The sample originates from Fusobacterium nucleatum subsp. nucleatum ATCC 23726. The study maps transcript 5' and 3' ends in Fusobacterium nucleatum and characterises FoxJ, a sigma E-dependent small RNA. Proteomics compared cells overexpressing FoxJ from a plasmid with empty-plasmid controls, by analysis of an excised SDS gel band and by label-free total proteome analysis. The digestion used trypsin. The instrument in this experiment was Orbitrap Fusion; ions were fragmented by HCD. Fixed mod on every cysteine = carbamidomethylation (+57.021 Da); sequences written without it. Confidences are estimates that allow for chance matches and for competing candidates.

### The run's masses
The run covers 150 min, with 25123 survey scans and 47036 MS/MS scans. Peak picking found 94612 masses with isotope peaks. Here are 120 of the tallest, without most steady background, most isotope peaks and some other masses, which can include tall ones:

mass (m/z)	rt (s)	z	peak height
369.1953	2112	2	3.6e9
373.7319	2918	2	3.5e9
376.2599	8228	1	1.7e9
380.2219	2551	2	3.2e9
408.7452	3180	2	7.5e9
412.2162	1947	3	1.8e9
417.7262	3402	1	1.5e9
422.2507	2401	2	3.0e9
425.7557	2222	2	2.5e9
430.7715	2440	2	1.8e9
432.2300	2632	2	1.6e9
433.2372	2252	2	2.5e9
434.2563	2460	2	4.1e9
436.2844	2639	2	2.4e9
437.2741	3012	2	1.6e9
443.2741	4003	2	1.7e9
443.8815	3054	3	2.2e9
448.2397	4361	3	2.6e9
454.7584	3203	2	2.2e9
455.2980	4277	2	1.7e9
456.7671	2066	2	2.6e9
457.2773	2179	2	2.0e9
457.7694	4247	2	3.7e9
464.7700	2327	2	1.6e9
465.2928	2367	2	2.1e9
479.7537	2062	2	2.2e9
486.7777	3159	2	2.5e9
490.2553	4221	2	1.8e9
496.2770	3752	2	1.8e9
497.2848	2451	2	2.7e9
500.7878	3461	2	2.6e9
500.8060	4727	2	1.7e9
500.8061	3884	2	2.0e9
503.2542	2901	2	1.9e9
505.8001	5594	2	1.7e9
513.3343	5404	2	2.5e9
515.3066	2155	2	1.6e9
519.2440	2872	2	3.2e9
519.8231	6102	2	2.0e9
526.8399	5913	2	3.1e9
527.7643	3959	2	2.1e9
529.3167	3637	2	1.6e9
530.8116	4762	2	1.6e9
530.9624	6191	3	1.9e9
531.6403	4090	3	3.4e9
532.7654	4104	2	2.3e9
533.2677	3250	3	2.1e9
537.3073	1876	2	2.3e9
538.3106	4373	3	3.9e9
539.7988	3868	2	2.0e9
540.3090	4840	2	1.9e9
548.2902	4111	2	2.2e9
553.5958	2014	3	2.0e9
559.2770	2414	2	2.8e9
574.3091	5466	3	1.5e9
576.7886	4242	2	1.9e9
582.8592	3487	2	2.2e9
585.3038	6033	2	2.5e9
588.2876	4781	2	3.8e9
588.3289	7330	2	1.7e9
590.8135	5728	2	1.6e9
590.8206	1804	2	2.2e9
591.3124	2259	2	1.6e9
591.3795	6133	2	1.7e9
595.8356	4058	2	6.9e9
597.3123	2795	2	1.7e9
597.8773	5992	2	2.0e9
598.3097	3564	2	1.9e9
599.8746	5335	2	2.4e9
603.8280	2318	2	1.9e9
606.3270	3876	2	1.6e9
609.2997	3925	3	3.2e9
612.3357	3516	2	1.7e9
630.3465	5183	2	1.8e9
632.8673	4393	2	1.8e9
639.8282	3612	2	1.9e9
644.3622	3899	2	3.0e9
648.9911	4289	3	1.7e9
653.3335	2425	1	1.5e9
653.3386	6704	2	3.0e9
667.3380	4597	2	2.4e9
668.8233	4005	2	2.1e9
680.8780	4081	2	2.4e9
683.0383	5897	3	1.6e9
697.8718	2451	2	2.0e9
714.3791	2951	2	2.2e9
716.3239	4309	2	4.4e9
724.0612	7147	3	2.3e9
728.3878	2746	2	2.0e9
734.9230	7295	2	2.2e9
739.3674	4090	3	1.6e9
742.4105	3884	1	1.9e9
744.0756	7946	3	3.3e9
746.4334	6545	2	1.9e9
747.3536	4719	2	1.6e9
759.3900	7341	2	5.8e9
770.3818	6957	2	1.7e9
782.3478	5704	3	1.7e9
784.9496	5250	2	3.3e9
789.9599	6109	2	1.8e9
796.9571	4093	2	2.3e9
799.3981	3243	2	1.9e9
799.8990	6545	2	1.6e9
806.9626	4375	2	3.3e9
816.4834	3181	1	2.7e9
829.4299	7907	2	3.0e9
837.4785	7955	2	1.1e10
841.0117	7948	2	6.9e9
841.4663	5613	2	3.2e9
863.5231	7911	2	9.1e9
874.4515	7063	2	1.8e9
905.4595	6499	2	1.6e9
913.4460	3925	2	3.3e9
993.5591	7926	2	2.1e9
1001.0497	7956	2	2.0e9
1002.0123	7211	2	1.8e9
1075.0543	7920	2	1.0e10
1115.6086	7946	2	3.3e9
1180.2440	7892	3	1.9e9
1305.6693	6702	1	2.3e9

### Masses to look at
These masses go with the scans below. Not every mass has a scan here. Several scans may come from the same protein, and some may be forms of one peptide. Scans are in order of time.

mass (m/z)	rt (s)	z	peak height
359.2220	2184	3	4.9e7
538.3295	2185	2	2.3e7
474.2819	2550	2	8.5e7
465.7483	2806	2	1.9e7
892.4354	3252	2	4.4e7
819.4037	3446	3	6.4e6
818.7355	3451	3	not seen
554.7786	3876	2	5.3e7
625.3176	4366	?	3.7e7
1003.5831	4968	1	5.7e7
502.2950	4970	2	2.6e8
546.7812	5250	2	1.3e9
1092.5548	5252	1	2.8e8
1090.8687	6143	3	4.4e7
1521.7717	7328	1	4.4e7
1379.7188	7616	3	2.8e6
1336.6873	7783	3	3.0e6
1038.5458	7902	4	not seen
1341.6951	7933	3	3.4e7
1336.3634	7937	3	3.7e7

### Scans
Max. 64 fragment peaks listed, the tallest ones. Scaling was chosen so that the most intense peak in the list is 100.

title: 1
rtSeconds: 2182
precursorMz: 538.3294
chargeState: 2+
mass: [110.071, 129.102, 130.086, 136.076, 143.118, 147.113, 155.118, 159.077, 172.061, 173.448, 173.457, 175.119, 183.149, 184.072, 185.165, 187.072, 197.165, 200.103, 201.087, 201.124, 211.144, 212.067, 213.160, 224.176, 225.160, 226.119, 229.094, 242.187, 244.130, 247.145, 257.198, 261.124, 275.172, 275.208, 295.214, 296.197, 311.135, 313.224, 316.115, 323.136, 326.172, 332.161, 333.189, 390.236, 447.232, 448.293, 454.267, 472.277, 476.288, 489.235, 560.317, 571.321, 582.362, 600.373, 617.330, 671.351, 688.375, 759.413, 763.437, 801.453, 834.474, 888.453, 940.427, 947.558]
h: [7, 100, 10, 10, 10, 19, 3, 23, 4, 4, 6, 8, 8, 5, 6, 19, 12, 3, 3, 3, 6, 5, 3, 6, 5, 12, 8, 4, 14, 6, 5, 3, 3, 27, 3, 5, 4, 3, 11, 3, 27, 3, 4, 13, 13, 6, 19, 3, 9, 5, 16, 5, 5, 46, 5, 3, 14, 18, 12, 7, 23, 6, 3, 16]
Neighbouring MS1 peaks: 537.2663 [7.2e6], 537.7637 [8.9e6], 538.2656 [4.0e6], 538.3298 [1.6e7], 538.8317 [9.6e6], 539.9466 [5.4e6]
Possible peptides:
1. KLAYPIDKK - 0.99
From: Small ribosomal subunit protein bS6 (rpsF, Q8RIE3)
Ions assigned:
* 129.10 = y1-H2O
* 600.37 = y5
* 326.17 = internal PID
* 275.21 = y2
* 834.47 = y7
* 454.27 = internal PIDK
* 147.11 = y1
* 947.56 = y8
* 390.24 = y3
* 763.44 = y6
* 130.09 = y1-NH3
* 136.08 = Imm-Y
* 476.29 = b4
* 801.45 = b7
* 224.18 = b2-H2O
* 448.29 = a4
* 489.24 = internal YPID
* 582.36 = y5-H2O
* 257.20 = y2-H2O
* 225.16 = b2-NH3
* 296.20 = b3-NH3
* 242.19 = b2
* 313.22 = b3
* 332.16 = internal AYP
* 295.21 = b3-H2O

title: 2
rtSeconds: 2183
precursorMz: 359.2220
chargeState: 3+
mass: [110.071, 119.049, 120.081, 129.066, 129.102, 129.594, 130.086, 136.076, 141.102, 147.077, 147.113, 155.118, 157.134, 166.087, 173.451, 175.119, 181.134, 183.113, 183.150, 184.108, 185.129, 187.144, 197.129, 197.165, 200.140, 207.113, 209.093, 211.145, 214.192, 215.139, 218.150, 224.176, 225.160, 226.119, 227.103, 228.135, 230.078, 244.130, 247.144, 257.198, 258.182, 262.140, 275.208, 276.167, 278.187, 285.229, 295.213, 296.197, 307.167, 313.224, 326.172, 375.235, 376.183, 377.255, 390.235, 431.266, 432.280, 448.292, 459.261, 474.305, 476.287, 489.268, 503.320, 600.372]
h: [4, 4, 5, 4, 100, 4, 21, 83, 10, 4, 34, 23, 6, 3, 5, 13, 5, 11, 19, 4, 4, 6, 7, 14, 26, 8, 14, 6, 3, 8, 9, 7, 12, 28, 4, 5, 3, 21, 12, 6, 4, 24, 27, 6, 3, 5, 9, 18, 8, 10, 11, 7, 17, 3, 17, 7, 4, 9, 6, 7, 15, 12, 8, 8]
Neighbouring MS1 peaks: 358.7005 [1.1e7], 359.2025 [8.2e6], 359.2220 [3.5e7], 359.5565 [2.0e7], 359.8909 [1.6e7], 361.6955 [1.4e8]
The same neutral mass as scan 1, in a different charge state and at about the same time. Shared peaks include scan 1's b3, b4, y1, y2, y3 and y5.
Possible peptides:
1. KLAYPIDKK - 0.99
From: Small ribosomal subunit protein bS6 (rpsF, Q8RIE3)
Ions assigned:
* 129.10 = y1-H2O
* 136.08 = Imm-Y
* 147.11 = y1
* 275.21 = y2
* 130.09 = y1-NH3
* 296.20 = b3-NH3
* 390.24 = y3
* 476.29 = b4
* 225.16 = b2-NH3
* 326.17 = internal PID
* 313.22 = b3
* 295.21 = b3-H2O
* 448.29 = a4
* 503.32 = y4
* 600.37 = y5
* 224.18 = b2-H2O
* 459.26 = b4-NH3
* 257.20 = y2-H2O
* 285.23 = a3
* 129.59 = y2-NH3++
* 258.18 = y2-NH3
* 214.19 = a2

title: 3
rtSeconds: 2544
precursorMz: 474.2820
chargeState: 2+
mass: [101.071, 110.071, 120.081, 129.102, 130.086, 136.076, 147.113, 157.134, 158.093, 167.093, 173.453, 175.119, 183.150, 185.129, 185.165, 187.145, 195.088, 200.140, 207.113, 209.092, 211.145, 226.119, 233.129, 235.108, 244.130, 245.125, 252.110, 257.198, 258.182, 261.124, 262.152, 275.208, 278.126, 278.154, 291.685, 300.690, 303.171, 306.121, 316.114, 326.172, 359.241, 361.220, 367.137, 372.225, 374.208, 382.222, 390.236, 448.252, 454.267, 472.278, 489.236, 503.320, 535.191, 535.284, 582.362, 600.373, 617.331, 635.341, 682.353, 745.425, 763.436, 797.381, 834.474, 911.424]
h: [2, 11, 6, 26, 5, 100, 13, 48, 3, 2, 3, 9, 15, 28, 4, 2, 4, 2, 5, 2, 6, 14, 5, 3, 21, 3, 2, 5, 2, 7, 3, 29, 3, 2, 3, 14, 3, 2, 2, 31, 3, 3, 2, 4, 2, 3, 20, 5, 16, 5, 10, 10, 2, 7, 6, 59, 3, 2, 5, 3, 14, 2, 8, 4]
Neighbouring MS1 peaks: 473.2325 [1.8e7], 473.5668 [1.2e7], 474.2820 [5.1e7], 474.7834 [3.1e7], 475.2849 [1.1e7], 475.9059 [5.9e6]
Against scan 2, this peptide measures about 128.09 Da lighter. Shared peaks include that scan's y1, y2, y3, y4 and y5. Moved by the same mass: that scan's b3 to 185.13 (b2 here).
Possible peptides:
1. LAYPIDKK - 0.99
From: Small ribosomal subunit protein bS6 (rpsF, Q8RIE3)
Ions assigned:
* 136.08 = Imm-Y
* 600.37 = y5
* 157.13 = a2
* 326.17 = internal PID
* 275.21 = y2
* 185.13 = b2
* 129.10 = y1-H2O
* 244.13 = internal DK
* 390.24 = y3
* 454.27 = internal PIDK
* 183.15 = internal PI-CO
* 763.44 = y6
* 300.69 = y5++
* 147.11 = y1
* 503.32 = y4
* 489.24 = internal YPID
* 834.47 = y7
* 261.12 = internal YP
* 211.15 = internal PI
* 582.36 = y5-H2O
* 257.20 = y2-H2O
* 207.11 = internal AY-CO
* 233.13 = internal YP-CO
* 130.09 = y1-NH3
* 372.23 = y3-H2O
* 291.69 = y5-H2O++
* 745.43 = y6-H2O
* 235.11 = internal AY
* 382.22 = y6++
* 374.21 = internal YPI
* 258.18 = y2-NH3
Likely co-fragmented peptide: ALQGHNDFSSVSR (3+, m/z 473.23): y1 175.12, y2 262.15, y3 361.22, y4 448.25, y5 535.28, y6 682.35, y7 797.38, y8 911.42

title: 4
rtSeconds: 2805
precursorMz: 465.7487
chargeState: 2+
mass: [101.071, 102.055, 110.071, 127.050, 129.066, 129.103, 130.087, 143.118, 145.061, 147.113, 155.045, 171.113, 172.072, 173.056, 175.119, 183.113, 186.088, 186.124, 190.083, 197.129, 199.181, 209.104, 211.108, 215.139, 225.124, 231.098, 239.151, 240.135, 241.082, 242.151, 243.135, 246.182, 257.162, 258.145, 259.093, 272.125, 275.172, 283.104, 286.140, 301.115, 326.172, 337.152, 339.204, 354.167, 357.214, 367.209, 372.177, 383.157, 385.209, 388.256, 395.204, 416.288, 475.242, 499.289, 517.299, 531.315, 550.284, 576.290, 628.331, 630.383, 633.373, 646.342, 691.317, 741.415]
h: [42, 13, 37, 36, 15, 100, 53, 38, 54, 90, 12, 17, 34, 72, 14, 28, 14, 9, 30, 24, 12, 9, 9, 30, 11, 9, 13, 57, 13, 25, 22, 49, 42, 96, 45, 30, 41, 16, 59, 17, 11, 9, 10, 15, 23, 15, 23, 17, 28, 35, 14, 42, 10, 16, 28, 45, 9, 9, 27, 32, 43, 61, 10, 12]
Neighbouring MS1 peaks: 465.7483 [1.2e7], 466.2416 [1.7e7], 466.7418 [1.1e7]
Possible peptides:
1. N[+0.9840]GQVDGLVK - 0.98
From: MORN repeat protein (HMPREF0397_1518, D5RE83)
Ions assigned:
* 129.10 = y1-H2O
* 147.11 = y1
* 173.06 = b2
* 286.14 = internal DGL
* 145.06 = a2
* 130.09 = y1-NH3
* 246.18 = y2
* 531.32 = y5
* 101.07 = Imm-Q
* 416.29 = y4
* 630.38 = y6
* 272.13 = internal VDG
* 385.21 = internal VDGL
* 383.16 = b4-NH3
* 301.12 = b3
* 283.10 = b3-H2O
* 155.05 = b2-H2O
* 741.42 = y7-NH3

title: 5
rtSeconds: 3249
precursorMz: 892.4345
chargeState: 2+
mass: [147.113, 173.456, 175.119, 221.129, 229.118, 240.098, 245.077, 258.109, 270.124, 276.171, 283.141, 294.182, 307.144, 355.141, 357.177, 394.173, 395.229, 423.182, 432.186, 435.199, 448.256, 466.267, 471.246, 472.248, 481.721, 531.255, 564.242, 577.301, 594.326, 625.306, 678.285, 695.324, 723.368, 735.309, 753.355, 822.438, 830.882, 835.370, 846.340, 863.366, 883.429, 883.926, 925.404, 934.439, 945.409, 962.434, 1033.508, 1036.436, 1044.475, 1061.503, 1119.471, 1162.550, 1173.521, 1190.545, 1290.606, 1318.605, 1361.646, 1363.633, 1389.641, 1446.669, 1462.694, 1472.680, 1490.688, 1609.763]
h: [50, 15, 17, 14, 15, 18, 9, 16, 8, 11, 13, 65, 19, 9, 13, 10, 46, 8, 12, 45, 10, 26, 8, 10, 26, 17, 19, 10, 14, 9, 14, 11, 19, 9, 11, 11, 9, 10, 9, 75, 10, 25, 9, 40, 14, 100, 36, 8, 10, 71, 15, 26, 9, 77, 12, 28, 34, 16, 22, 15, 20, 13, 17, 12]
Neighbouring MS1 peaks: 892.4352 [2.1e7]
Possible peptides:
1. RYDENGQVVEQATFK - 0.99
From: MORN repeat protein (HMPREF0397_1518, D5RE83)
Ions assigned:
* 962.43 = b8
* 1190.55 = b10
* 863.37 = b7
* 1061.50 = b9
* 294.18 = y2
* 147.11 = y1
* 395.23 = y3
* 435.20 = b3
* 934.44 = a8
* 1033.51 = a9
* 1361.65 = a12
* 1318.61 = b11
* 1162.55 = a10
* 466.27 = y4
* 481.72 = b8++
* 883.93 = precursor-NH3++
* 1389.64 = b12
* 1462.69 = a13
* 723.37 = y6
* 564.24 = b4
* 240.10 = internal EQ-H2O
* 1490.69 = b13
* 531.26 = b9++
* 258.11 = internal EQ
* 229.12 = internal VE
* 945.41 = b8-NH3
* 678.29 = b5
* 594.33 = y5
* 357.18 = internal VEQ
* 1472.68 = b13-H2O
* 432.19 = b7++
* 1609.76 = y14-H2O
* 1290.61 = a11
* 276.17 = y2-H2O
* 695.32 = b12++
* 822.44 = y7
* 448.26 = y4-H2O
* 835.37 = a7
* 1044.48 = b9-NH3
* 883.43 = precursor-H2O++
* 577.30 = y5-NH3
* 735.31 = b6
* 1173.52 = b10-NH3
* 846.34 = b7-NH3
* 245.08 = internal DE
* 423.18 = b7-H2O++

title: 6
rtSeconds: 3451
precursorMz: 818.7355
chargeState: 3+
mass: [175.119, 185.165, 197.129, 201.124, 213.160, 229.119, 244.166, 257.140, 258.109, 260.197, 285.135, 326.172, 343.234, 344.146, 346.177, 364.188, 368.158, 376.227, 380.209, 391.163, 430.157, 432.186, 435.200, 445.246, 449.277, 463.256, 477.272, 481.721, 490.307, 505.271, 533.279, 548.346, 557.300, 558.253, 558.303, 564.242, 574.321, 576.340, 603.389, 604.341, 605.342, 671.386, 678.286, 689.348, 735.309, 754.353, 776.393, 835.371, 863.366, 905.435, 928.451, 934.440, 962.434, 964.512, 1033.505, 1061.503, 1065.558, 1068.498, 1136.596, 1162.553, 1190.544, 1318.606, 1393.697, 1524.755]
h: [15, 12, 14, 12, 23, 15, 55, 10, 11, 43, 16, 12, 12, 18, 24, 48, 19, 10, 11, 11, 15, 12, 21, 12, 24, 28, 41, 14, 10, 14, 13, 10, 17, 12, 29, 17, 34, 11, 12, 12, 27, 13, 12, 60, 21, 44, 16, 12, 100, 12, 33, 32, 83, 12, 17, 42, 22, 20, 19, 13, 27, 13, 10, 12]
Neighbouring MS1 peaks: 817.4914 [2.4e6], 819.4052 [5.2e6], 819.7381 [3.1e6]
Compared with scan 5, the neutral mass is about 670.33 Da heavier. Recurring here: that scan's b6, b7, b7++, b8, b8++, b9, b10 and b11. Moved by the same mass: scan 5's y2 to 964.51 (y8 here), y3 to 1065.56 (y9 here), y4 to 1136.60 (y10 here), y6 to 1393.70 (y12 here).
Possible peptides:
1. RYDENGQVVEQATFKN[+0.9840]GQEIK - 0.99
From: MORN repeat protein (HMPREF0397_1518, D5RE83)
Ions assigned:
* 863.37 = b7
* 962.43 = b8
* 689.35 = y6
* 260.20 = y2
* 1061.50 = b9
* 574.32 = y5
* 934.44 = a8
* 1190.54 = b10
* 1065.56 = y9
* 735.31 = b6
* 435.20 = b3
* 1136.60 = y10
* 368.16 = b6++
* 557.30 = y5-NH3
* 1033.51 = a9
* 564.24 = b4
* 430.16 = internal N[+0.9840]GQE
* 229.12 = internal VE
* 481.72 = b8++
* 533.28 = y9++
* 1318.61 = b11
* 1162.55 = a10
* 678.29 = b5
* 964.51 = y8
* 432.19 = b7++
* 835.37 = a7
* 201.12 = internal VE-CO
* 258.11 = internal EQ
* 1393.70 = y12

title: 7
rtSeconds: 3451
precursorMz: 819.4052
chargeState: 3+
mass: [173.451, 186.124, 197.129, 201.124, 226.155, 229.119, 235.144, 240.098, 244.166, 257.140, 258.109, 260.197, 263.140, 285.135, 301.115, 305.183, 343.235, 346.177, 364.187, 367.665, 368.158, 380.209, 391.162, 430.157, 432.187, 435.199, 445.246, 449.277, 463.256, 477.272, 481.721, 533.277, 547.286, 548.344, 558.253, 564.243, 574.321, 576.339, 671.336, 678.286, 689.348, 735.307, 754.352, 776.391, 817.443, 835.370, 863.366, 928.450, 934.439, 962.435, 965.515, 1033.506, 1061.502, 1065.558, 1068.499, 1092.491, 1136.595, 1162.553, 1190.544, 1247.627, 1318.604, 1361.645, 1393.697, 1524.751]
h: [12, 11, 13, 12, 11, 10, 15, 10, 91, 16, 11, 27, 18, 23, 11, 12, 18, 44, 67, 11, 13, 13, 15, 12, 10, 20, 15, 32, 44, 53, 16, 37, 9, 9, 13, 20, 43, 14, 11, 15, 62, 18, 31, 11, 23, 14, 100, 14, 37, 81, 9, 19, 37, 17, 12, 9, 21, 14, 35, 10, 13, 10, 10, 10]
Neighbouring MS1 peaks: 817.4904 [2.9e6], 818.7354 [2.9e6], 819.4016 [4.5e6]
Possible peptides:
1. RYDENGQVVEQATFKN[+0.9840]GQEIK at M+2 - 0.90
From: MORN repeat protein (HMPREF0397_1518, D5RE83)
Ions assigned:
* 863.37 = b7
* 962.44 = b8
* 689.35 = y6
* 574.32 = y5
* 934.44 = a8
* 1061.50 = b9
* 1190.54 = b10
* 260.20 = y2
* 817.44 = y7
* 1136.60 = y10
* 435.20 = b3
* 564.24 = b4
* 1033.51 = a9
* 735.31 = b6
* 1065.56 = y9
* 481.72 = b8++
* 678.29 = b5
* 835.37 = a7
* 1162.55 = a10
* 1318.60 = b11
* 368.16 = b6++
* 201.12 = internal VE-CO
* 430.16 = internal N[+0.9840]GQE
* 301.12 = internal ENG
* 258.11 = internal EQ
* 671.34 = y6-H2O
* 229.12 = internal VE
* 240.10 = internal EQ-H2O
* 1247.63 = y11-NH3
* 432.19 = b7++
* 1393.70 = y12

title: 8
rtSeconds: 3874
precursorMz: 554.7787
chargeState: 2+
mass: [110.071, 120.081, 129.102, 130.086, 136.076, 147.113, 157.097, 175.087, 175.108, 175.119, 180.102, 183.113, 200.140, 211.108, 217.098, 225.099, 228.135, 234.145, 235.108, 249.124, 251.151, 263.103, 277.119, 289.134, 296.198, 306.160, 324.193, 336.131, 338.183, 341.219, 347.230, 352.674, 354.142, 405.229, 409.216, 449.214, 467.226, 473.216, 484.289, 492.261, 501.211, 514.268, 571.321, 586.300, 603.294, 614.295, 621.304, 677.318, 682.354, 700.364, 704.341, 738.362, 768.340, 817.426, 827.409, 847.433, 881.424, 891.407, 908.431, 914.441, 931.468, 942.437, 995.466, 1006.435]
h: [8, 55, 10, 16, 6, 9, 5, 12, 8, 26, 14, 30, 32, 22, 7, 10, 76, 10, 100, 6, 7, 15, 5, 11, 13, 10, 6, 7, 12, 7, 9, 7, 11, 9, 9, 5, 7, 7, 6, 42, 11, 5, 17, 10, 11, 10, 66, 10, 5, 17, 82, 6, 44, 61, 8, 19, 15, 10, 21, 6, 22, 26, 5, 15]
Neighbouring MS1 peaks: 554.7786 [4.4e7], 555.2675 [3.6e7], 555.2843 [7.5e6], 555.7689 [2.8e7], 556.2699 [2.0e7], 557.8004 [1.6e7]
Possible peptides:
1. LNIM[+15.9949]ESVMR - 0.99
From: Small ribosomal subunit protein bS6 (rpsF, Q8RIE3)
Ions assigned:
* 704.34 = y6-CH4SO
* 228.14 = b2
* 621.30 = y5
* 817.43 = y7-CH4SO
* 768.34 = y6
* 492.26 = y4
* 200.14 = a2
* 175.12 = y1
* 211.11 = b2-NH3
* 931.47 = y8-CH4SO
* 881.42 = y7
* 603.29 = y5-H2O
* 289.13 = y2-NH3
* 306.16 = y2
* 405.23 = y3
* 341.22 = b3
* 324.19 = b3-NH3
* 995.47 = y8

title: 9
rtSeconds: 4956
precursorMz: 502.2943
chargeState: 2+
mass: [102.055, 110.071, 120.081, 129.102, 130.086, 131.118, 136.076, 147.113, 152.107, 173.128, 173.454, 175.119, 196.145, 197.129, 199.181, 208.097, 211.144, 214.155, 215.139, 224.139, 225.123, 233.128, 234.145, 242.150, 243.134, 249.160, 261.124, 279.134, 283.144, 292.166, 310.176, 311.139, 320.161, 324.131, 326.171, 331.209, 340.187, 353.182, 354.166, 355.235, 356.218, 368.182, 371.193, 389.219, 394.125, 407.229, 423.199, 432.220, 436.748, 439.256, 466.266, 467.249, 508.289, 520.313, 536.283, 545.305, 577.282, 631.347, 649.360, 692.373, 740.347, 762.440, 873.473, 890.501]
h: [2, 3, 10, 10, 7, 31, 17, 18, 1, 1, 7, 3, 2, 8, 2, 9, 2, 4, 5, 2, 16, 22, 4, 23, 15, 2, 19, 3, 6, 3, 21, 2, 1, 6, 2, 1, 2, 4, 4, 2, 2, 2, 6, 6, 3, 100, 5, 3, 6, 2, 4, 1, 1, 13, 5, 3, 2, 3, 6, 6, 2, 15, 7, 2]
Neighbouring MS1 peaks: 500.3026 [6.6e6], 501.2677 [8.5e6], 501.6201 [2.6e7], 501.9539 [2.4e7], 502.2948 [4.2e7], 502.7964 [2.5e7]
Possible peptides:
1. LQLEIPYK - 0.99
From: MORN repeat protein (HMPREF0397_1518, D5RE83)
Ions assigned:
* 407.23 = y3
* 242.15 = b2
* 233.13 = internal PY-CO
* 310.18 = y2
* 261.12 = internal PY
* 147.11 = y1
* 136.08 = Imm-Y
* 225.12 = b2-NH3
* 243.13 = internal LE
* 762.44 = y6
* 520.31 = y4
* 129.10 = y1-H2O
* 130.09 = y1-NH3
* 873.47 = y7-NH3
* 436.75 = y7-H2O++
* 649.36 = y5
* 389.22 = y3-H2O
* 371.19 = internal QLE
* 215.14 = internal LE-CO
* 214.16 = a2
* 466.27 = b4-H2O
* 353.18 = internal QLE-H2O
* 631.35 = y5-H2O
* 292.17 = y2-H2O
* 211.14 = internal IP
* 355.24 = b3
* 224.14 = b2-H2O
* 340.19 = internal EIP
* 890.50 = y7
* 356.22 = internal LEI
* 102.06 = Imm-E
* 467.25 = b4-NH3
Likely co-fragmented peptide: GEHVLIIYDDLSK (3+, m/z 501.27): y2 234.15, b3 324.13, b4 423.20, b5 536.28, y5 577.28, y6 740.35

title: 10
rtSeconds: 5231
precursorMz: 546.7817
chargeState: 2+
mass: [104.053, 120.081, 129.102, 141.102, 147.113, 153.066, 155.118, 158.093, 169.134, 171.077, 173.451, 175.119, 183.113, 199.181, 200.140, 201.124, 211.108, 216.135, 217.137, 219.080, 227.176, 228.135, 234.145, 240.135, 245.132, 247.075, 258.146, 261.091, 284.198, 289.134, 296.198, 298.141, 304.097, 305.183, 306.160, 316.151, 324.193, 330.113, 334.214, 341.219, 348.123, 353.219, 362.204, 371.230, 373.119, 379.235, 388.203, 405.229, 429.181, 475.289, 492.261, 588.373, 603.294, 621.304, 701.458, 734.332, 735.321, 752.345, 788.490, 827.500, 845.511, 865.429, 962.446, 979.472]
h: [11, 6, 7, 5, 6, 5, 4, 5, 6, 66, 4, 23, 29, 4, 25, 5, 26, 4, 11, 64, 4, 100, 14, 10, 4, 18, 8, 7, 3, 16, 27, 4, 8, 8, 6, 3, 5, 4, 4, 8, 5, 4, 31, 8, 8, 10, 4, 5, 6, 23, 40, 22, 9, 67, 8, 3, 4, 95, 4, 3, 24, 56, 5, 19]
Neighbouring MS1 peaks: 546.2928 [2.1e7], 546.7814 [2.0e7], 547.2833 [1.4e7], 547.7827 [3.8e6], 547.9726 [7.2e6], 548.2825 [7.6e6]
Relative to scan 8, this peptide measures about 15.99 Da lighter. The peaks in common include that scan's b2, b3, y1, y2, y3, y4 and y5. Moved by the same mass: that scan's y6 to 752.35, y7 to 865.43, y8 to 979.47.
Possible peptides:
1. LNIMESVMR - 0.99
From: Small ribosomal subunit protein bS6 (rpsF, Q8RIE3)
Ions assigned:
* 228.14 = b2
* 752.35 = y6
* 621.30 = y5
* 865.43 = y7
* 492.26 = y4
* 211.11 = b2-NH3
* 200.14 = a2
* 175.12 = y1
* 979.47 = y8
* 289.13 = y2-NH3
* 217.14 = internal IM-CO
* 104.05 = Imm-M
* 603.29 = y5-H2O
* 341.22 = b3
* 261.09 = internal ME
* 306.16 = y2
* 405.23 = y3
* 348.12 = internal MES
* 158.09 = y1-NH3
* 324.19 = b3-NH3
* 962.45 = y8-NH3
* 330.11 = internal MES-H2O
* 298.14 = internal ESV-H2O
* 245.13 = internal IM
* 735.32 = y6-NH3
* 388.20 = y3-NH3
* 734.33 = y6-H2O
* 316.15 = internal ESV
Likely co-fragmented peptide: DMGSILLGASK (2+, m/z 546.29): y1 147.11, y2 234.15, b2 247.08, b3 304.10, y3 305.18, y4 362.20, y5 475.29, y6 588.37, y7 701.46, y8 788.49, y9 845.51

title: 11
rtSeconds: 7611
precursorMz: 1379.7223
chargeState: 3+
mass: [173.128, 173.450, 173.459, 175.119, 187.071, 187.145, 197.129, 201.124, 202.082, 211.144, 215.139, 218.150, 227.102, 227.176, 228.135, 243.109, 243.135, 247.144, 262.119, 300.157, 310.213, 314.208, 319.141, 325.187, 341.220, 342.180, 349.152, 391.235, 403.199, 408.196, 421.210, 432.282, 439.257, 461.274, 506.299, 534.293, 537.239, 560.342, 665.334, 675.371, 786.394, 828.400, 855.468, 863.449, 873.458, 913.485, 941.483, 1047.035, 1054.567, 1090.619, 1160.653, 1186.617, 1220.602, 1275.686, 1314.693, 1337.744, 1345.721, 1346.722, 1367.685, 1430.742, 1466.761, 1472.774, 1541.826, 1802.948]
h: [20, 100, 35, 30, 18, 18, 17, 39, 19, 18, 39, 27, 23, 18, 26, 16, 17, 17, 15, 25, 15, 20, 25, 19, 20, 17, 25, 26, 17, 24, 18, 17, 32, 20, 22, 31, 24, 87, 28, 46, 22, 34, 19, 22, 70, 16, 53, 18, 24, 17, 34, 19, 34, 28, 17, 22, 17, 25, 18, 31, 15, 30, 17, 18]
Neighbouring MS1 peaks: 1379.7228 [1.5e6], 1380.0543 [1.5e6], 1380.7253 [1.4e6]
Possible peptides:
1. KYEIMYIINPTVLEEGREELVNQVNALLTSN[+0.9840]GATIAK at M+2 - 0.90
From: Small ribosomal subunit protein bS6 (rpsF, Q8RIE3)
Ions assigned:
* 560.34 = y6
* 941.48 = b7
* 675.37 = y7
* 201.12 = y2-NH3
* 1160.65 = y12
* 828.40 = b6
* 534.29 = b4
* 665.33 = b5
* 218.15 = y2
* 537.24 = internal YEIM
* 1054.57 = b8
* 408.20 = internal IMY
* 506.30 = a4
* 863.45 = y9
* 314.21 = y3-NH3
* 341.22 = internal IIN
* 325.19 = internal INP
* 421.21 = b3
* 403.20 = b3-H2O
* 432.28 = y4
* 342.18 = internal VNQ
* 913.49 = a7

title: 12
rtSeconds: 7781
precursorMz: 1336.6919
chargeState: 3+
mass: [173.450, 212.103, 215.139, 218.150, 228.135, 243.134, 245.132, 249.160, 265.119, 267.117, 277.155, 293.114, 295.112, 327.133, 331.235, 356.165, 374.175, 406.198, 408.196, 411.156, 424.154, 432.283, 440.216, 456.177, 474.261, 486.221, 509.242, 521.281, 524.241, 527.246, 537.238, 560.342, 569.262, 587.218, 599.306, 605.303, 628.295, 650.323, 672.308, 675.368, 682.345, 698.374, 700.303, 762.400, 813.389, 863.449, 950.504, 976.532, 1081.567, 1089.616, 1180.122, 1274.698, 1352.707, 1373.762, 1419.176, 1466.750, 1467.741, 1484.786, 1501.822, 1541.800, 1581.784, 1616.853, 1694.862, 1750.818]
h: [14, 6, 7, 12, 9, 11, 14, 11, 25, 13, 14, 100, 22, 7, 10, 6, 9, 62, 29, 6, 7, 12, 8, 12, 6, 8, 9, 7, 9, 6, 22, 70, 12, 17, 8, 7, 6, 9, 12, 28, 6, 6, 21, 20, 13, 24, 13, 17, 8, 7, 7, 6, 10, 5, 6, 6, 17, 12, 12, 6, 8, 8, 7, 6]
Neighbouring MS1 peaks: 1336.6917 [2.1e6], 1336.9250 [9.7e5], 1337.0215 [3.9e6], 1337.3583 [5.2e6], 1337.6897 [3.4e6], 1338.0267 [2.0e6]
Possible peptides:
1. YEIMYIINPTVLEEGREELVNQVNALLTSN[+0.9840]GATIAK at M+1 - 0.90
From: Small ribosomal subunit protein bS6 (rpsF, Q8RIE3)
Ions assigned:
* 293.11 = b2
* 560.34 = y6
* 406.20 = b3
* 408.20 = internal IMY
* 675.37 = y7
* 265.12 = a2
* 863.45 = y9
* 537.24 = b4
* 295.11 = internal MY
* 700.30 = b5
* 762.40 = y8
* 976.53 = y10
* 277.16 = internal YI
* 245.13 = internal IM
* 813.39 = b6
* 267.12 = internal MY-CO
* 1501.82 = y15
* 1484.79 = y15-NH3
* 432.28 = y4
* 672.31 = a5
* 218.15 = y2
* 249.16 = internal YI-CO
* 243.13 = internal EI
* 331.24 = y3
* 374.18 = internal EIM
* 228.14 = internal IN
* 509.24 = a4
* 215.14 = internal LT
* 521.28 = internal IMYI
* 1089.62 = y11
* 1274.70 = y13
* 212.10 = internal NP
* 356.17 = internal EIM-H2O
* 1373.76 = y14

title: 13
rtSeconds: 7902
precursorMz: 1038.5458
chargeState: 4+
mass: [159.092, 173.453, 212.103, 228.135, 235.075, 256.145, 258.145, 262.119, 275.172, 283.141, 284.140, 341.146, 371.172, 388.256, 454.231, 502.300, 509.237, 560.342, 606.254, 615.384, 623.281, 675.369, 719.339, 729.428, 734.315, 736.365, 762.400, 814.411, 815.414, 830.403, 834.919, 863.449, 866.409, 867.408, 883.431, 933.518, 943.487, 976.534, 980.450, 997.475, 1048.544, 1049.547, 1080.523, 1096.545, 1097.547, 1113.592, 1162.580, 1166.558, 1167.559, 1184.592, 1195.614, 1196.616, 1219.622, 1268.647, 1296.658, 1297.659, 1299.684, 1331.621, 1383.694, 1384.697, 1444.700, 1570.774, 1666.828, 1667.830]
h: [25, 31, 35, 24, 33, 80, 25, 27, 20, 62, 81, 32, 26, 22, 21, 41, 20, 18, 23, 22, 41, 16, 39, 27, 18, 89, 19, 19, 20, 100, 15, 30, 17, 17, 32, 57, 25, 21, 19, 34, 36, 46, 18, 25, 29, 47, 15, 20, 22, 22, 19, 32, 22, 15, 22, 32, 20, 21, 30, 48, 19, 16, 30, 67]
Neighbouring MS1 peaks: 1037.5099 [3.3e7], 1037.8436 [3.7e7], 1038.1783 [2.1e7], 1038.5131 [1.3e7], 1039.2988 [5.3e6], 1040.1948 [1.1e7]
Possible peptides:
1. KYEIM[+15.9949]YIINPTVLEEGREELVNQVNALLTSN[+0.9840]GATIAK - 0.40
2. another sequence or form - 0.60
From: Small ribosomal subunit protein bS6 (rpsF, Q8RIE3), if the peptide is right
Ions assigned:
* 863.45 = y9
* 976.53 = y10
* 762.40 = y8
* 560.34 = y6
* 675.37 = y7
* 1162.58 = b19++
* 1268.65 = b21++

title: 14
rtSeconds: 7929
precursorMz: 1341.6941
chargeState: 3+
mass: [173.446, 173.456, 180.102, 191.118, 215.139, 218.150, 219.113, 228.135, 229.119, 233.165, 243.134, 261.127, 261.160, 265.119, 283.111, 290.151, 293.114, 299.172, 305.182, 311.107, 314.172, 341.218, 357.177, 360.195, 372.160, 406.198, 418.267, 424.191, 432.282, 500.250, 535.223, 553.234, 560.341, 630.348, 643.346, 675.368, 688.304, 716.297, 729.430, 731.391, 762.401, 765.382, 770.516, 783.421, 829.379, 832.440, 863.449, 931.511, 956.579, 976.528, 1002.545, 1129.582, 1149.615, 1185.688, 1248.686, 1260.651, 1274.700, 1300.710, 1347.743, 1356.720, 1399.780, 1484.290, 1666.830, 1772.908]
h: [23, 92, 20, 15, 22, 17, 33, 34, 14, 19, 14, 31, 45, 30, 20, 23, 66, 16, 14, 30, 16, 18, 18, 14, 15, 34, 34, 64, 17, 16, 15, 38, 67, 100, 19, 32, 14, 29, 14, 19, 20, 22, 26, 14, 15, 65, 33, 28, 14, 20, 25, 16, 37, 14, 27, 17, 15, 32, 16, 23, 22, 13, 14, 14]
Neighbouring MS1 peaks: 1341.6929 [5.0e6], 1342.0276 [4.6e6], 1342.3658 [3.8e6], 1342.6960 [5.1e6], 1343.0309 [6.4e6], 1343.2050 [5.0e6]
Possible peptides:
1. YEIM[+15.9949]YIINPTVLEEGREELVNQVNALLTSN[+0.9840]GATIAK - 0.90
From: Small ribosomal subunit protein bS6 (rpsF, Q8RIE3)
Ions assigned:
* 560.34 = y6
* 293.11 = b2
* 424.19 = internal IM[+15.9949]Y
* 553.23 = b4
* 406.20 = b3
* 863.45 = y9
* 675.37 = y7
* 265.12 = a2
* 716.30 = b5
* 765.38 = b6-CH4SO
* 762.40 = y8
* 976.53 = y10
* 341.22 = internal IIN
* 432.28 = y4
* 218.15 = y2
* 299.17 = internal NAL
* 829.38 = b6
* 535.22 = b4-H2O
* 1274.70 = y13
* 688.30 = a5
* 1484.29 = y28++

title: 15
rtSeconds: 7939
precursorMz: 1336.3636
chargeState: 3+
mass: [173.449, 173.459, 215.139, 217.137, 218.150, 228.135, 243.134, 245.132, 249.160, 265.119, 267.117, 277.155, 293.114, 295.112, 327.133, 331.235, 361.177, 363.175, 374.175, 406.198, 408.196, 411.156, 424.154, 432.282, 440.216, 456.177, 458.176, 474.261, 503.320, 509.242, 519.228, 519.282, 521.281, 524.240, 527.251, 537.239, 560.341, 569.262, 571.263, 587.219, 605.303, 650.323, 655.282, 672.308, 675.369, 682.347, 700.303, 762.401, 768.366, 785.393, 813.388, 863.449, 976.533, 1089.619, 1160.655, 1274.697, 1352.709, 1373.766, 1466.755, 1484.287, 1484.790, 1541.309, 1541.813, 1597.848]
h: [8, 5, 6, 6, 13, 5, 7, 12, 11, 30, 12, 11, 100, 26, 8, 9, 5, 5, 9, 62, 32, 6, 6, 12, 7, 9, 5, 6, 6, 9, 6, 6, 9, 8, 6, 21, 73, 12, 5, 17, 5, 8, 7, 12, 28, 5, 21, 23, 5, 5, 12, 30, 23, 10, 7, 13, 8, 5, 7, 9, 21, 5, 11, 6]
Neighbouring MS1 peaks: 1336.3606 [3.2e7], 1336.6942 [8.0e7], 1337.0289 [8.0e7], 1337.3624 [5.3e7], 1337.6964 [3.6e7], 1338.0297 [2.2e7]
Compared with scan 14, the neutral mass is about 15.99 Da lighter. Recurring here: that scan's y4, y6, y7, y8, y9, y10, y13 and y28++. Moved by the same mass: that scan's b4 to 537.24, b5 to 700.30, b6 to 813.39.
Possible peptides:
1. YEIMYIINPTVLEEGREELVNQVNALLTSN[+0.9840]GATIAK - 0.99
From: Small ribosomal subunit protein bS6 (rpsF, Q8RIE3)
Ions assigned:
* 293.11 = b2
* 560.34 = y6
* 406.20 = b3
* 408.20 = internal IMY
* 265.12 = a2
* 863.45 = y9
* 675.37 = y7
* 295.11 = internal MY
* 976.53 = y10
* 762.40 = y8
* 537.24 = b4
* 1484.79 = y15-NH3
* 700.30 = b5
* 218.15 = y2
* 1274.70 = y13
* 813.39 = b6
* 267.12 = internal MY-CO
* 245.13 = internal IM
* 672.31 = a5
* 432.28 = y4
* 277.16 = internal YI
* 1541.81 = y29++ 13C
* 249.16 = internal YI-CO
* 1089.62 = y11
* 331.24 = y3
* 374.18 = internal EIM
* 1484.29 = y28++
* 521.28 = internal IMYI
* 509.24 = a4
* 243.13 = internal EI
* 1160.66 = y12
* 1597.85 = y30++
* 519.23 = b4-H2O
* 215.14 = internal LT
* 217.14 = internal IM-CO
* 503.32 = y5
* 785.39 = a6
* 1373.77 = y14
* 1541.31 = y29++
* 228.14 = internal IN

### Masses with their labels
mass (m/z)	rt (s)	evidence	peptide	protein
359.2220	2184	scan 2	KLAYPIDKK	rpsF
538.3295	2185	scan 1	KLAYPIDKK	rpsF
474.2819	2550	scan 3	LAYPIDKK	rpsF
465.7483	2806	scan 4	N[+0.9840]GQVDGLVK	MORN repeat protein (D5RE83)
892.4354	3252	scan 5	RYDENGQVVEQATFK	MORN repeat protein (D5RE83)
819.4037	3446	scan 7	RYDENGQVVEQATFKN[+0.9840]GQEIK at M+2	MORN repeat protein (D5RE83)
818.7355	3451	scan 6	RYDENGQVVEQATFKN[+0.9840]GQEIK	MORN repeat protein (D5RE83)
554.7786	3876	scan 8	LNIM[+15.9949]ESVMR	rpsF
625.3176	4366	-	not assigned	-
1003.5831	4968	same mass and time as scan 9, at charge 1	LQLEIPYK	MORN repeat protein (D5RE83)
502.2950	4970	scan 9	LQLEIPYK	MORN repeat protein (D5RE83)
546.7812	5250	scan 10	LNIMESVMR	rpsF
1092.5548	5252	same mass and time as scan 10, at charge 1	LNIMESVMR	rpsF
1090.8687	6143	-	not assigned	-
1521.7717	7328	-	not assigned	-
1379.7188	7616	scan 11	KYEIMYIINPTVLEEGREELVNQVNALLTSN[+0.9840]GATIAK at M+2	rpsF
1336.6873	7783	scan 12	YEIMYIINPTVLEEGREELVNQVNALLTSN[+0.9840]GATIAK at M+1	rpsF
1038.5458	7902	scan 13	KYEIM[+15.9949]YIINPTVLEEGREELVNQVNALLTSN[+0.9840]GATIAK (only a guess)	rpsF, if the peptide is right
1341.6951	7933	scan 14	YEIM[+15.9949]YIINPTVLEEGREELVNQVNALLTSN[+0.9840]GATIAK	rpsF
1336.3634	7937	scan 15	YEIMYIINPTVLEEGREELVNQVNALLTSN[+0.9840]GATIAK	rpsF

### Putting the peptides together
- Scans 1, 2, 3, 8, 10, 11, 12, 14 and 15: 5 peptides of Small ribosomal subunit protein bS6 (rpsF, Q8RIE3). These scans cover residues 3-39, 47-55 and 79-87 of its 94 residues. Scan 13 may belong here too.
- Scans 4, 5, 6, 7 and 9: 4 peptides of MORN repeat protein (HMPREF0397_1518, D5RE83). These scans cover residues 204-241 of its 243 residues.